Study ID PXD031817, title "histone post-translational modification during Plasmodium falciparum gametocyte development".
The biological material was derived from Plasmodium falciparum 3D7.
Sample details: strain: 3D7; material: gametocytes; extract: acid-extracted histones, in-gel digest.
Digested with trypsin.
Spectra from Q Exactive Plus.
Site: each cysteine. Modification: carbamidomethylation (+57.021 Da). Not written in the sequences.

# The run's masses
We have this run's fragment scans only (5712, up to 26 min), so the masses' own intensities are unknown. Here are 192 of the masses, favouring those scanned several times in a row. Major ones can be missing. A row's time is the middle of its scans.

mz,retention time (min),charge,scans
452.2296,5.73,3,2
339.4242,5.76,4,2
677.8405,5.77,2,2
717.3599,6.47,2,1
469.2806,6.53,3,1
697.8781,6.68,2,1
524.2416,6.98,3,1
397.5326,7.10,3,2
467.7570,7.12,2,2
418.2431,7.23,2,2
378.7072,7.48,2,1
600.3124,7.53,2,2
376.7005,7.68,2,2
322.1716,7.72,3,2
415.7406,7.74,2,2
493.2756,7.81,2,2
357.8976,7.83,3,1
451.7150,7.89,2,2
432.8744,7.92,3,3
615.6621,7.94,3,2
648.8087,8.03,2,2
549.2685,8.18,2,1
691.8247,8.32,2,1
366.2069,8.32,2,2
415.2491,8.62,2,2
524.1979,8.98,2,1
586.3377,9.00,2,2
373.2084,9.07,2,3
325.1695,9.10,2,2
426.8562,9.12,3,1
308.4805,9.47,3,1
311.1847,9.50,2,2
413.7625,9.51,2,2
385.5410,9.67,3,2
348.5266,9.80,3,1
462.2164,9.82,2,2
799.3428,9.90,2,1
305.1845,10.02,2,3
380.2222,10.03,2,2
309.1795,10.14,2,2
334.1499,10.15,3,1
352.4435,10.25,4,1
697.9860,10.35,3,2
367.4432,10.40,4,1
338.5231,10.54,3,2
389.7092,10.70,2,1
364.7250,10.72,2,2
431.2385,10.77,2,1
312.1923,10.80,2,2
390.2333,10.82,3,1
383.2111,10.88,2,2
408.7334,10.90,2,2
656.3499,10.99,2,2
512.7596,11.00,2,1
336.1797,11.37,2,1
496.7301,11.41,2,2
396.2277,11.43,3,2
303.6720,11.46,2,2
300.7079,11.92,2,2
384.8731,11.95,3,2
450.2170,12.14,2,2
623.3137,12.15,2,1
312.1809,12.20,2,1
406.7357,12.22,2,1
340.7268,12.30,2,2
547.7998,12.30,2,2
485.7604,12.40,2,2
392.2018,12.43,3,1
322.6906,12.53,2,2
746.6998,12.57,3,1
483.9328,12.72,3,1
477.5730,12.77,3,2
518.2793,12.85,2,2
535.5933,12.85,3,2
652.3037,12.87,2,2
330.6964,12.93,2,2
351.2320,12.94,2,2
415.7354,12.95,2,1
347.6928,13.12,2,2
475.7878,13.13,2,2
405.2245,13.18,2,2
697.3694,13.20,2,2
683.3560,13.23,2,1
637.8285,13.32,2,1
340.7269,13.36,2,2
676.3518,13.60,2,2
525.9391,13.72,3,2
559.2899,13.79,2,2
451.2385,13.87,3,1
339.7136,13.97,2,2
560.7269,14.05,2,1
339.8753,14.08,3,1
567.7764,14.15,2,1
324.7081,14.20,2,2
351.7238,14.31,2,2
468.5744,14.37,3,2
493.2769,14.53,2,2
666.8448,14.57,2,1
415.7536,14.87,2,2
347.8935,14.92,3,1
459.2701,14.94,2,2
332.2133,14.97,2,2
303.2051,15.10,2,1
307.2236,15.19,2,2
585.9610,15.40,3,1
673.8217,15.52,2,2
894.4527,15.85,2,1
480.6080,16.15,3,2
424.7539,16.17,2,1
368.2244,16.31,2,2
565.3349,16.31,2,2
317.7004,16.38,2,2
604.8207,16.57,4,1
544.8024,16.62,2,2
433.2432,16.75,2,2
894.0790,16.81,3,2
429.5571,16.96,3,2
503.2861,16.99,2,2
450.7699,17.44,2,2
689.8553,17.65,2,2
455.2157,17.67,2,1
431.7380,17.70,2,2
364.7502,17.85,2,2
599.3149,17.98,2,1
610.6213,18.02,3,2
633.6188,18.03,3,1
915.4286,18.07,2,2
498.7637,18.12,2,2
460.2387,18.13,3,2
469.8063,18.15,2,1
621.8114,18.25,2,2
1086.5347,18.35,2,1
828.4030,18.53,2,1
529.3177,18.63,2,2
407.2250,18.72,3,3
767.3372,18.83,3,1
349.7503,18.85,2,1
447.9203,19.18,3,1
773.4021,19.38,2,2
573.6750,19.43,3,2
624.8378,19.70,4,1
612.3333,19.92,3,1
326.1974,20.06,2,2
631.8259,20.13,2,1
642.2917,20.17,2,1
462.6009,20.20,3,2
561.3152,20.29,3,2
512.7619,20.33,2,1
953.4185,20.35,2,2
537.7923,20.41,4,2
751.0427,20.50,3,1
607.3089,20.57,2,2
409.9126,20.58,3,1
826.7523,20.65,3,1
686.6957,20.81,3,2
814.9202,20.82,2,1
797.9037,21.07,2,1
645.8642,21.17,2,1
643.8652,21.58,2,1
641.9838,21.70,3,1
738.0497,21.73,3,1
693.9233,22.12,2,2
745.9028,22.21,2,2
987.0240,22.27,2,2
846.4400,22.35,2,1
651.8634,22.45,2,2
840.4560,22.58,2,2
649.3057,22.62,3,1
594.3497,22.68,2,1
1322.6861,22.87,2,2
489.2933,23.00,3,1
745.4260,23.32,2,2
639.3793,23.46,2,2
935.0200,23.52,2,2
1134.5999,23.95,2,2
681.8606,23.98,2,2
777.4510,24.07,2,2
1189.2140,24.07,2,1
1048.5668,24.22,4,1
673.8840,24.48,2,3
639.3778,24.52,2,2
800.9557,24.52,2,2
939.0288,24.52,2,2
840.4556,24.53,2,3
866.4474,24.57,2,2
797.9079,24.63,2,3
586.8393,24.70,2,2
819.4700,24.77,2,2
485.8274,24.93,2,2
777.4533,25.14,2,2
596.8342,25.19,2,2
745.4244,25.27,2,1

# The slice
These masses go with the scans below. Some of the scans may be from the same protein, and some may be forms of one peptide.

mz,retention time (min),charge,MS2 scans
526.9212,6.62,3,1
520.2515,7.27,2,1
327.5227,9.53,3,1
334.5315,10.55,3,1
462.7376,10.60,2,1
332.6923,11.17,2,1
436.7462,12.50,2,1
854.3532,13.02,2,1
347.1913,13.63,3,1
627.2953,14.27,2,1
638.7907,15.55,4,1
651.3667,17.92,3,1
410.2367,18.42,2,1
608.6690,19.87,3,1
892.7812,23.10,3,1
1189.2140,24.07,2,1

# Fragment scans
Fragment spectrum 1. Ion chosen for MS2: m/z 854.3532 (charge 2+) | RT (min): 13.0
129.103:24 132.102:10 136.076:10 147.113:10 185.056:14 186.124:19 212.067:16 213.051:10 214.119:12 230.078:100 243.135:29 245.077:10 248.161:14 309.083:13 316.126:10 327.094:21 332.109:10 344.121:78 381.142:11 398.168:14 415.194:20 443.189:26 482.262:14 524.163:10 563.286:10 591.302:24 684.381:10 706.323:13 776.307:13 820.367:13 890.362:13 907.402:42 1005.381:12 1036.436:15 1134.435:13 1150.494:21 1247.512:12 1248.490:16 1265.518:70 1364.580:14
Best candidate: DNNVDNESNDKSDEL (high, 99%)
From: Endoplasmin, putative (PF3D7_1222300, Q8I0V4)
Fragment ions:
129.103 24 unknown
132.102 10 y1
136.076 10 unknown
147.113 10 unknown
185.056 14 unknown
186.124 19 int. NV-CO
212.067 16 b2-H2O
213.051 10 b2-NH3
214.119 12 int. NV
230.078 100 b2
243.135 29 y2-H2O
245.077 10 int. DE
248.161 14 unknown
309.083 13 unknown
316.126 10 a3
327.094 21 b3-NH3
332.109 10 int. SDE
344.121 78 b3
381.142 11 unknown
398.168 14 unknown
415.194 20 a4
443.189 26 b4
482.262 14 unknown
524.163 10 unknown
563.286 10 unknown
591.302 24 y5
684.381 10 unknown
706.323 13 y6
776.307 13 unknown
820.367 13 y7
890.362 13 y8-NH3
907.402 42 y8
1005.381 12 unknown
1036.436 15 y9
1134.435 13 unknown
1150.494 21 y10
1247.512 12 y11-H2O
1248.490 16 y11-NH3
1265.518 70 y11
1364.580 14 y12

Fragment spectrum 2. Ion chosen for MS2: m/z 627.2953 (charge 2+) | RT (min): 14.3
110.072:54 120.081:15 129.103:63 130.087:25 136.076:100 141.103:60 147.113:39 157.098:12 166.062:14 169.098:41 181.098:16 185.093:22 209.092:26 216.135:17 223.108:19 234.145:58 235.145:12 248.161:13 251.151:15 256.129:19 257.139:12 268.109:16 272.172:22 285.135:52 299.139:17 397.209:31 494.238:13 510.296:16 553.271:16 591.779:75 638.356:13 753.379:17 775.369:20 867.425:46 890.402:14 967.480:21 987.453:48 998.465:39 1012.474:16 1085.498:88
Best candidate: APSMNDQLYSK (high, 99%)
From: Endoplasmin, putative (PF3D7_1222300, Q8I0V4)
Fragment ions:
110.072 54 unknown
120.081 15 unknown
129.103 63 y1-H2O
130.087 25 y1-NH3
136.076 100 imm Y
141.103 60 a2
147.113 39 y1
157.098 12 int. PS-CO
166.062 14 unknown
169.098 41 b2
181.098 16 unknown
185.093 22 int. PS
209.092 26 unknown
216.135 17 y2-H2O
223.108 19 unknown
234.145 58 y2
235.145 12 unknown
248.161 13 unknown
251.151 15 unknown
256.129 19 b3
257.139 12 unknown
268.109 16 unknown
272.172 22 unknown
285.135 52 unknown
299.139 17 unknown
397.209 31 y3
494.238 13 unknown
510.296 16 y4
553.271 16 unknown
591.779 75 y10(2+)
638.356 13 y5
753.379 17 y6
775.369 20 unknown
867.425 46 y7
890.402 14 unknown
967.480 21 unknown
987.453 48 unknown
998.465 39 y8
1012.474 16 unknown
1085.498 88 y9

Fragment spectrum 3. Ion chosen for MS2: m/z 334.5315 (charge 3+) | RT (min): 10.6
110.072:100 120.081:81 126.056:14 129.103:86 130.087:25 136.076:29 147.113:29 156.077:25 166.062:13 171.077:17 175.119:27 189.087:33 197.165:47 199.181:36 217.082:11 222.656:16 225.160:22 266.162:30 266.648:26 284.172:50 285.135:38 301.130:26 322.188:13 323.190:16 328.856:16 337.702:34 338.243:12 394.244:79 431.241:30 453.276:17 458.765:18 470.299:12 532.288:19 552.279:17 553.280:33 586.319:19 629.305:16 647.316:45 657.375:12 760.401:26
Best candidate: KILDTFHK (high, 99%)
From: Endoplasmin, putative (PF3D7_1222300, Q8I0V4)
Fragment ions:
110.072 100 imm H
120.081 81 imm F
126.056 14 unknown
129.103 86 y1-H2O
130.087 25 y1-NH3
136.076 29 unknown
147.113 29 y1
156.077 25 unknown
166.062 13 unknown
171.077 17 unknown
175.119 27 unknown
189.087 33 int. DT-CO
197.165 47 unknown
199.181 36 unknown
217.082 11 int. DT
222.656 16 unknown
225.160 22 b2-NH3
266.162 30 y2-H2O
266.648 26 y4(2+)
284.172 50 y2
285.135 38 int. FH
301.130 26 unknown
322.188 13 unknown
323.190 16 unknown
328.856 16 prec-NH3(3+)
337.702 34 unknown
338.243 12 b3-NH3
394.244 79 unknown
431.241 30 y3
453.276 17 b4-NH3
458.765 18 unknown
470.299 12 b4
532.288 19 y4
552.279 17 unknown
553.280 33 unknown
586.319 19 unknown
629.305 16 y5-H2O
647.316 45 y5
657.375 12 unknown
760.401 26 y6

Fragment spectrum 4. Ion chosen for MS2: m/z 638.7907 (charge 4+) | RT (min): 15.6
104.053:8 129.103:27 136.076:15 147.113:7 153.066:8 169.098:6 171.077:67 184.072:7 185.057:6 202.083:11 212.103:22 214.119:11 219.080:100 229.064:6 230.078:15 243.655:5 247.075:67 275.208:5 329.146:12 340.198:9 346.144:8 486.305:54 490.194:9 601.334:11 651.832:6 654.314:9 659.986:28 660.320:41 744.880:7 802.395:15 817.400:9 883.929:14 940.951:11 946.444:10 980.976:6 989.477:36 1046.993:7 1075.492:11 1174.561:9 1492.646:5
Best candidate: DMVNDPNYDSVKVEETDDPNKK (high, 99%)
From: Endoplasmin, putative (PF3D7_1222300, Q8I0V4)
Fragment ions:
104.053 8 imm M
129.103 27 y1-H2O
136.076 15 imm Y
147.113 7 y1
153.066 8 unknown
169.098 6 unknown
171.077 67 unknown
184.072 7 unknown
185.057 6 unknown
202.083 11 int. ND-CO
212.103 22 int. PN
214.119 11 int. VN
219.080 100 a2
229.064 6 b2-H2O
230.078 15 int. ND
243.655 5 y4(2+)
247.075 67 b2
275.208 5 y2
329.146 12 int. VND
340.198 9 int. PNK
346.144 8 b3
486.305 54 y4
490.194 9 int. DPNY
601.334 11 y5
651.832 6 y11(2+)
654.314 9 unknown
659.986 28 y17(3+)
660.320 41 y17(3+)+i
744.880 7 y13(2+)
802.395 15 y14(2+)
817.400 9 y7
883.929 14 y15(2+)
940.951 11 y16(2+)
946.444 10 y8
980.976 6 unknown
989.477 36 y17(2+)
1046.993 7 y18(2+)
1075.492 11 y9
1174.561 9 y10
1492.646 5 unknown

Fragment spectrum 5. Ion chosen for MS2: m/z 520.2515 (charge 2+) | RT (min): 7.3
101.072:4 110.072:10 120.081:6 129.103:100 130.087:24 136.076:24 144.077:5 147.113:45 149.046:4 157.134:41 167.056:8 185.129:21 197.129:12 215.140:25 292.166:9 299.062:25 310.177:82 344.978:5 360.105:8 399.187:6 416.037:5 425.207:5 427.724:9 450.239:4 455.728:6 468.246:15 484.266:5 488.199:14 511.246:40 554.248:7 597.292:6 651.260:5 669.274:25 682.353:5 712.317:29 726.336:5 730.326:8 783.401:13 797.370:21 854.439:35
Best candidate: ELKDEDYK (high, 99%)
From: Endoplasmin, putative (PF3D7_1222300, Q8I0V4)
Fragment ions:
101.072 4 unknown
110.072 10 unknown
120.081 6 unknown
129.103 100 y1-H2O
130.087 24 y1-NH3
136.076 24 imm Y
144.077 5 unknown
147.113 45 y1
149.046 4 unknown
157.134 41 unknown
167.056 8 unknown
185.129 21 unknown
197.129 12 unknown
215.140 25 a2
292.166 9 y2-H2O
299.062 25 unknown
310.177 82 y2
344.978 5 unknown
360.105 8 int. DED
399.187 6 y6(2+)
416.037 5 unknown
425.207 5 y3
427.724 9 unknown
450.239 4 unknown
455.728 6 y7(2+)
468.246 15 b4-H2O
484.266 5 unknown
488.199 14 int. KDED
511.246 40 prec-H2O(2+)
554.248 7 y4
597.292 6 b5-H2O
651.260 5 y5-H2O
669.274 25 y5
682.353 5 unknown
712.317 29 b6-H2O
726.336 5 unknown
730.326 8 b6
783.401 13 unknown
797.370 21 y6
854.439 35 unknown

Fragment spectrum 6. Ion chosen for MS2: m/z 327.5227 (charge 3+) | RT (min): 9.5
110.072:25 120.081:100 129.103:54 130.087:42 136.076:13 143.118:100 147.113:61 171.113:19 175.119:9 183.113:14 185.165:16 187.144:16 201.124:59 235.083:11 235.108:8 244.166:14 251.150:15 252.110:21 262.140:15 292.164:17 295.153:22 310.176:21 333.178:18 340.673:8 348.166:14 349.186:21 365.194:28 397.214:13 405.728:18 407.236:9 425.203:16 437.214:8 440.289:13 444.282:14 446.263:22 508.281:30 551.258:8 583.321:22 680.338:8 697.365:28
Best candidate: AVINHLADK (high, 99%)
From: 40S ribosomal protein S25 (PF3D7_1421200, Q8ILN8)
Fragment ions:
110.072 25 imm H
120.081 100 unknown
129.103 54 y1-H2O
130.087 42 y1-NH3
136.076 13 unknown
143.118 100 a2
147.113 61 y1
171.113 19 b2
175.119 9 unknown
183.113 14 unknown
185.165 16 unknown
187.144 16 unknown
201.124 59 unknown
235.083 11 unknown
235.108 8 unknown
244.166 14 unknown
251.150 15 int. HL
252.110 21 int. NH
262.140 15 y2
292.164 17 y5(2+)
295.153 22 unknown
310.176 21 unknown
333.178 18 y3
340.673 8 y6-NH3(2+)
348.166 14 unknown
349.186 21 y6(2+)
365.194 28 int. INH
397.214 13 y7-NH3(2+)
405.728 18 y7(2+)
407.236 9 unknown
425.203 16 unknown
437.214 8 int. HLAD
440.289 13 unknown
444.282 14 unknown
446.263 22 y4
508.281 30 unknown
551.258 8 unknown
583.321 22 y5
680.338 8 y6-NH3
697.365 28 y6

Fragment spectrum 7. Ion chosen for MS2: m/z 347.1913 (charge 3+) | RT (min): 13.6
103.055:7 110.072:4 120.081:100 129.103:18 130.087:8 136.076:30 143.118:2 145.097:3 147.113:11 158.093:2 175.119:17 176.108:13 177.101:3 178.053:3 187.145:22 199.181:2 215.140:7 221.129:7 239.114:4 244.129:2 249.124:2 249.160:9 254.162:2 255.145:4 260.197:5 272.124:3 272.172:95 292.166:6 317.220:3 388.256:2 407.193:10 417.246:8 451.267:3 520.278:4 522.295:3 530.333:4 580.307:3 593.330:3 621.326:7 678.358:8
Best candidate: FTIYKDPR (high, 98%)
From: Endoplasmin, putative (PF3D7_1222300, Q8I0V4)
Fragment ions:
103.055 7 unknown
110.072 4 unknown
120.081 100 imm F
129.103 18 unknown
130.087 8 unknown
136.076 30 imm Y
143.118 2 unknown
145.097 3 unknown
147.113 11 unknown
158.093 2 y1-NH3
175.119 17 y1
176.108 13 unknown
177.101 3 unknown
178.053 3 unknown
187.145 22 int. TI-CO
199.181 2 unknown
215.140 7 int. TI
221.129 7 a2
239.114 4 unknown
244.129 2 int. KD
249.124 2 b2
249.160 9 unknown
254.162 2 y2-H2O
255.145 4 y2-NH3
260.197 5 unknown
272.124 3 unknown
272.172 95 y2
292.166 6 int. YK
317.220 3 unknown
388.256 2 unknown
407.193 10 int. YKD
417.246 8 unknown
451.267 3 unknown
520.278 4 int. IYKD
522.295 3 unknown
530.333 4 unknown
580.307 3 unknown
593.330 3 unknown
621.326 7 unknown
678.358 8 y5

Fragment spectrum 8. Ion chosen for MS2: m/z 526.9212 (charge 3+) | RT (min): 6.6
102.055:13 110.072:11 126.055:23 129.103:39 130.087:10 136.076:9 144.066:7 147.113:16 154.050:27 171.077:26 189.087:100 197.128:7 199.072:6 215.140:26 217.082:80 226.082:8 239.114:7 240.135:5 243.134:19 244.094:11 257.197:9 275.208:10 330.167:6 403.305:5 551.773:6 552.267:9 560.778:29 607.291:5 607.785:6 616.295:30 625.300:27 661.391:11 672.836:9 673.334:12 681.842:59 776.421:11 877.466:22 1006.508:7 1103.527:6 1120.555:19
Best candidate: SELENETDEEKKK (high, 99%)
From: Endoplasmin, putative (PF3D7_1222300, Q8I0V4)
Fragment ions:
102.055 13 imm E
110.072 11 unknown
126.055 23 unknown
129.103 39 y1-H2O
130.087 10 y1-NH3
136.076 9 unknown
144.066 7 unknown
147.113 16 y1
154.050 27 unknown
171.077 26 unknown
189.087 100 a2
197.128 7 unknown
199.072 6 b2-H2O
215.140 26 int. EL-CO
217.082 80 b2
226.082 8 int. EN-H2O
239.114 7 unknown
240.135 5 unknown
243.134 19 int. EL
244.094 11 int. EN
257.197 9 y2-H2O
275.208 10 y2
330.167 6 b3
403.305 5 y3
551.773 6 y9-H2O(2+)
552.267 9 y9-NH3(2+)
560.778 29 y9(2+)
607.291 5 unknown
607.785 6 unknown
616.295 30 y10-H2O(2+)
625.300 27 y10(2+)
661.391 11 y5
672.836 9 y11-H2O(2+)
673.334 12 y11-NH3(2+)
681.842 59 y11(2+)
776.421 11 y6
877.466 22 y7
1006.508 7 y8
1103.527 6 y9-NH3
1120.555 19 y9

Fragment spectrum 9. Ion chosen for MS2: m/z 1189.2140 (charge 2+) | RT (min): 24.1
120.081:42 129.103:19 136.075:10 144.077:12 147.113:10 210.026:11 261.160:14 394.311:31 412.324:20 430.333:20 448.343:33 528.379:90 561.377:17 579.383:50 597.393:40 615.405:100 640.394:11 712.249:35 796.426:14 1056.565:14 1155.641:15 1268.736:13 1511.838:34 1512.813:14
Best candidate: VVGTIGILIGSVIVFIGASSFLSK (fairly high, 90%)
From: Glideosome-associated protein 50 (GAP50, Q8I2X3)
Fragment ions:
120.081 42 imm F
129.103 19 y1-H2O
136.075 10 unknown
144.077 12 unknown
147.113 10 y1
210.026 11 unknown
261.160 14 unknown
394.311 31 unknown
412.324 20 unknown
430.333 20 unknown
448.343 33 unknown
528.379 90 unknown
561.377 17 unknown
579.383 50 unknown
597.393 40 unknown
615.405 100 unknown
640.394 11 b7
712.249 35 unknown
796.426 14 y8
1056.565 14 y10
1155.641 15 y11
1268.736 13 y12
1511.838 34 y15
1512.813 14 unknown

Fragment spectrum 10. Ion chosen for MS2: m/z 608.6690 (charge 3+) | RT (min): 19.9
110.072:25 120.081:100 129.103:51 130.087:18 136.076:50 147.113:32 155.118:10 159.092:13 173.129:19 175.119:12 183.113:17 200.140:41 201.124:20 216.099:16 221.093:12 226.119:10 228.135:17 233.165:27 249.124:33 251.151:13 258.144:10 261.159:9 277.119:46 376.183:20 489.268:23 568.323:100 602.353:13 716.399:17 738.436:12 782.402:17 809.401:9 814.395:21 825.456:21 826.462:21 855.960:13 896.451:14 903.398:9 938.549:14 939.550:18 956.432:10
Best candidate: ISLHLKEDATNLLNDK (fairly high, 90%)
From: Endoplasmin, putative (PF3D7_1222300, Q8I0V4)
Fragment ions:
110.072 25 imm H
120.081 100 unknown
129.103 51 y1-H2O
130.087 18 y1-NH3
136.076 50 unknown
147.113 32 y1
155.118 10 unknown
159.092 13 unknown
173.129 19 a2
175.119 12 unknown
183.113 17 b2-H2O
200.140 41 unknown
201.124 20 b2
216.099 16 unknown
221.093 12 unknown
226.119 10 unknown
228.135 17 unknown
233.165 27 unknown
249.124 33 unknown
251.151 13 unknown
258.144 10 unknown
261.159 9 unknown
277.119 46 unknown
376.183 20 y3
489.268 23 y4
568.323 100 unknown
602.353 13 y5
716.399 17 y6
738.436 12 unknown
782.402 17 unknown
809.401 9 unknown
814.395 21 unknown
825.456 21 unknown
826.462 21 unknown
855.960 13 y15(2+)
896.451 14 unknown
903.398 9 unknown
938.549 14 unknown
939.550 18 unknown
956.432 10 unknown

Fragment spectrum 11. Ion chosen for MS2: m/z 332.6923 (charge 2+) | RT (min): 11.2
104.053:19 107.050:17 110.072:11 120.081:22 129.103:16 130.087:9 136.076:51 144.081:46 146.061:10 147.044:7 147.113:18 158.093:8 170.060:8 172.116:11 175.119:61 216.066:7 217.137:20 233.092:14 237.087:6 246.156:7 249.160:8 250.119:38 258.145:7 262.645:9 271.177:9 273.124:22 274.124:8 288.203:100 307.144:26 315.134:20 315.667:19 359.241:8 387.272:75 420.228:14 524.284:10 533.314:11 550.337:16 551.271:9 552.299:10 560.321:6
Best candidate: none found

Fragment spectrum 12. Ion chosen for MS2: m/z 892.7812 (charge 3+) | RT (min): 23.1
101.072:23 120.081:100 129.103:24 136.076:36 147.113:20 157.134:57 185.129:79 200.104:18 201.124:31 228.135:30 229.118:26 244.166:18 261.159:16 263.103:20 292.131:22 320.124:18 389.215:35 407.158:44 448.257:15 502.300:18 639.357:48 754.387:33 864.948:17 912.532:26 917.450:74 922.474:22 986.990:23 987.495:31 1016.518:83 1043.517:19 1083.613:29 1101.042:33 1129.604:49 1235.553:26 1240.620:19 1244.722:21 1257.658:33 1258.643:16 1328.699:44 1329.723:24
Best candidate: LASGFDLEDTADLAQIVYDHINQK (high, 99%)
From: Endoplasmin, putative (PF3D7_1222300, Q8I0V4)
Fragment ions:
101.072 23 imm Q
120.081 100 imm F
129.103 24 y1-H2O
136.076 36 imm Y
147.113 20 y1
157.134 57 a2
185.129 79 b2
200.104 18 int. AQ
201.124 31 int. DL-CO
228.135 30 int. IN
229.118 26 int. DL
244.166 18 a3
261.159 16 unknown
263.103 20 int. FD
292.131 22 int. SGF
320.124 18 int. GFD
389.215 35 y3
407.158 44 int. SGFD
448.257 15 unknown
502.300 18 y4
639.357 48 y5
754.387 33 y6
864.948 17 y15(2+)
912.532 26 unknown
917.450 74 y7
922.474 22 y16(2+)
986.990 23 y17(2+)
987.495 31 y17(2+)+i
1016.518 83 y8
1043.517 19 unknown
1083.613 29 unknown
1101.042 33 y19(2+)
1129.604 49 y9
1235.553 26 b12
1240.620 19 unknown
1244.722 21 unknown
1257.658 33 y10
1258.643 16 unknown
1328.699 44 y11
1329.723 24 unknown

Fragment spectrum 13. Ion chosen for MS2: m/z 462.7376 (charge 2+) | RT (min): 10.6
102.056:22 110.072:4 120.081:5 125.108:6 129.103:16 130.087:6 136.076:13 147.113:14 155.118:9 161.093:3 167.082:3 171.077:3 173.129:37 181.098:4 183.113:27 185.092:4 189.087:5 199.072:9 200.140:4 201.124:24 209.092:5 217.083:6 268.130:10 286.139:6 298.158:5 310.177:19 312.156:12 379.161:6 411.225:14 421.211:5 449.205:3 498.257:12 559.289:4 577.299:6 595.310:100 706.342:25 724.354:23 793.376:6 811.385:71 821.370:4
Best candidate: LSEPSTYK (high, 99%)
From: Endoplasmin, putative (PF3D7_1222300, Q8I0V4)
Fragment ions:
102.056 22 imm E
110.072 4 unknown
120.081 5 unknown
125.108 6 unknown
129.103 16 y1-H2O
130.087 6 y1-NH3
136.076 13 imm Y
147.113 14 y1
155.118 9 unknown
161.093 3 int. ST-CO
167.082 3 int. PS-H2O
171.077 3 int. ST-H2O
173.129 37 a2
181.098 4 unknown
183.113 27 b2-H2O
185.092 4 int. PS
189.087 5 int. ST
199.072 9 int. SE-H2O
200.140 4 unknown
201.124 24 b2
209.092 5 unknown
217.083 6 int. SE
268.130 10 int. PST-H2O
286.139 6 int. PST
298.158 5 y5(2+)
310.177 19 y2
312.156 12 b3-H2O
379.161 6 unknown
411.225 14 y3
421.211 5 unknown
449.205 3 int. PSTY
498.257 12 y4
559.289 4 unknown
577.299 6 y5-H2O
595.310 100 y5
706.342 25 y6-H2O
724.354 23 y6
793.376 6 y7-H2O
811.385 71 y7
821.370 4 unknown

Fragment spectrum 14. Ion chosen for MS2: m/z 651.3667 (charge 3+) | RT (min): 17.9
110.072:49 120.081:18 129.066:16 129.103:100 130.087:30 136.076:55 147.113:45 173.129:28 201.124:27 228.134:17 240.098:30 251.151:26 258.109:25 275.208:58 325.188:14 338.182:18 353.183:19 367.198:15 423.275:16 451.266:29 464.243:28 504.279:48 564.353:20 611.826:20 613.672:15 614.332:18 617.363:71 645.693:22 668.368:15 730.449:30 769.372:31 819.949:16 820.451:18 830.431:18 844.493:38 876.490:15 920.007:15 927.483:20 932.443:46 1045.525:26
Compared with scan 10, the neutral mass is about 128.09 Da heavier. Recurring here: scan 10's b2 and y1. Shifted by that mass, divided by the ion's charge: scan 10's y3 to 504.279 (y4 here), y4 to 617.363 (y5 here), y5 to 730.449 (y6 here), y6 to 844.493 (y7 here), y15(2+) to 920.007 (y16(2+) here).
Best candidate: ISLHLKEDATNLLNDKK (high, 99%)
From: Endoplasmin, putative (PF3D7_1222300, Q8I0V4)
Fragment ions:
110.072 49 imm H
120.081 18 unknown
129.066 16 unknown
129.103 100 y1-H2O
130.087 30 y1-NH3
136.076 55 unknown
147.113 45 y1
173.129 28 a2
201.124 27 b2
228.134 17 int. NL
240.098 30 unknown
251.151 26 int. LH
258.109 25 unknown
275.208 58 y2
325.188 14 unknown
338.182 18 int. SLH
353.183 19 unknown
367.198 15 unknown
423.275 16 a4
451.266 29 b4
464.243 28 unknown
504.279 48 y4
564.353 20 b5
611.826 20 b11(2+)
613.672 15 y16(3+)
614.332 18 unknown
617.363 71 y5
645.693 22 prec-NH3(3+)
668.368 15 b12(2+)
730.449 30 y6
769.372 31 unknown
819.949 16 y14(2+)
820.451 18 y14(2+)+i
830.431 18 unknown
844.493 38 y7
876.490 15 y15(2+)
920.007 15 y16(2+)
927.483 20 unknown
932.443 46 unknown
1045.525 26 unknown
Probably mixed in: EQIYSSLDYGK, 2+, precursor 651.82. Ions: b2 258.109, y3 367.198, y7 769.372, y8 932.443, y9 1045.525

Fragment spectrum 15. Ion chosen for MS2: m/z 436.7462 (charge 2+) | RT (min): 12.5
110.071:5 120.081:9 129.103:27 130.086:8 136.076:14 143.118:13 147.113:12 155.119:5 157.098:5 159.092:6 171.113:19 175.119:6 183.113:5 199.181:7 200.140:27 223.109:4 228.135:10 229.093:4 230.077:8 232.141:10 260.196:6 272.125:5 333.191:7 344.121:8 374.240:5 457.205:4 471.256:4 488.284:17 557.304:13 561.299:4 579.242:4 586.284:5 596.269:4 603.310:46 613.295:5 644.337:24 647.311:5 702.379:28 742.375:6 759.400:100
Best candidate: LGVDNNLK (high, 99%)
From: Endoplasmin, putative (PF3D7_1222300, Q8I0V4)
Fragment ions:
110.071 5 unknown
120.081 9 unknown
129.103 27 y1-H2O
130.086 8 y1-NH3
136.076 14 unknown
143.118 13 a2
147.113 12 y1
155.119 5 unknown
157.098 5 int. GV
159.092 6 unknown
171.113 19 b2
175.119 6 unknown
183.113 5 unknown
199.181 7 unknown
200.140 27 int. NL-CO
223.109 4 unknown
228.135 10 int. NL
229.093 4 int. NN
230.077 8 int. DN
232.141 10 unknown
260.196 6 y2
272.125 5 int. GVD
333.191 7 unknown
344.121 8 int. DNN
374.240 5 y3
457.205 4 int. DNNL
471.256 4 y4-NH3
488.284 17 y4
557.304 13 unknown
561.299 4 unknown
579.242 4 unknown
586.284 5 y5-NH3
596.269 4 b6-NH3
603.310 46 y5
613.295 5 b6
644.337 24 unknown
647.311 5 unknown
702.379 28 y6
742.375 6 y7-NH3
759.400 100 y7

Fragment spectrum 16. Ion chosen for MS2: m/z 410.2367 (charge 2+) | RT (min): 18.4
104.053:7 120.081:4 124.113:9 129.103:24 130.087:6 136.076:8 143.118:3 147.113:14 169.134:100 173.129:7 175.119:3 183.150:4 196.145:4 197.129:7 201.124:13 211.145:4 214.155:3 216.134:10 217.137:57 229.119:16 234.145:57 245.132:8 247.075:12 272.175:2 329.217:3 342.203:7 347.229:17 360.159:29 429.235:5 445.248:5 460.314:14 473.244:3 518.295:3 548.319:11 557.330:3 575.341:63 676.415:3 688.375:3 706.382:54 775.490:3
Best candidate: LMDLISK (fairly high, 95%)
From: Endoplasmin, putative (PF3D7_1222300, Q8I0V4)
Fragment ions:
104.053 7 imm M
120.081 4 unknown
124.113 9 unknown
129.103 24 y1-H2O
130.087 6 y1-NH3
136.076 8 unknown
143.118 3 unknown
147.113 14 y1
169.134 100 unknown
173.129 7 int. IS-CO
175.119 3 unknown
183.150 4 unknown
196.145 4 unknown
197.129 7 unknown
201.124 13 int. IS
211.145 4 unknown
214.155 3 unknown
216.134 10 y2-H2O
217.137 57 a2
229.119 16 int. DL
234.145 57 y2
245.132 8 b2
247.075 12 int. MD
272.175 2 unknown
329.217 3 y3-H2O
342.203 7 int. DLI
347.229 17 y3
360.159 29 b3
429.235 5 int. DLIS
445.248 5 a4
460.314 14 y4
473.244 3 b4
518.295 3 unknown
548.319 11 unknown
557.330 3 y5-H2O
575.341 63 y5
676.415 3 unknown
688.375 3 y6-H2O
706.382 54 y6
775.490 3 unknown

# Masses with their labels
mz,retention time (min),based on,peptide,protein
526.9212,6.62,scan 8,SELENETDEEKKK,"Endoplasmin, putative (Q8I0V4)"
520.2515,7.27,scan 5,ELKDEDYK,"Endoplasmin, putative (Q8I0V4)"
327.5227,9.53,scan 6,AVINHLADK,40S ribosomal protein S25 (Q8ILN8)
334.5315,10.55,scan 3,KILDTFHK,"Endoplasmin, putative (Q8I0V4)"
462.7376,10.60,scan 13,LSEPSTYK,"Endoplasmin, putative (Q8I0V4)"
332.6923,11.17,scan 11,unknown,-
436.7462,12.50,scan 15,LGVDNNLK,"Endoplasmin, putative (Q8I0V4)"
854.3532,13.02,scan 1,DNNVDNESNDKSDEL,"Endoplasmin, putative (Q8I0V4)"
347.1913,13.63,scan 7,FTIYKDPR,"Endoplasmin, putative (Q8I0V4)"
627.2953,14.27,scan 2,APSMNDQLYSK,"Endoplasmin, putative (Q8I0V4)"
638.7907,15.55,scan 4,DMVNDPNYDSVKVEETDDPNKK,"Endoplasmin, putative (Q8I0V4)"
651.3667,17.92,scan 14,ISLHLKEDATNLLNDKK,"Endoplasmin, putative (Q8I0V4)"
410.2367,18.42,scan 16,LMDLISK,"Endoplasmin, putative (Q8I0V4)"
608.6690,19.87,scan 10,ISLHLKEDATNLLNDK,"Endoplasmin, putative (Q8I0V4)"
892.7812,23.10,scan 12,LASGFDLEDTADLAQIVYDHINQK,"Endoplasmin, putative (Q8I0V4)"
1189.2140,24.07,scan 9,VVGTIGILIGSVIVFIGASSFLSK,GAP50

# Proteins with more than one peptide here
- Scans 1, 2, 3, 4, 5, 7, 8, 10, 12, 13, 14, 15 and 16: 13 peptides of Endoplasmin, putative (PF3D7_1222300, Q8I0V4). These scans cover residues 226-233, 243-266, 294-315, 342-349, 386-396, 458-465, 479-491, 497-504, 739-770 and 807-821 of its 821 residues.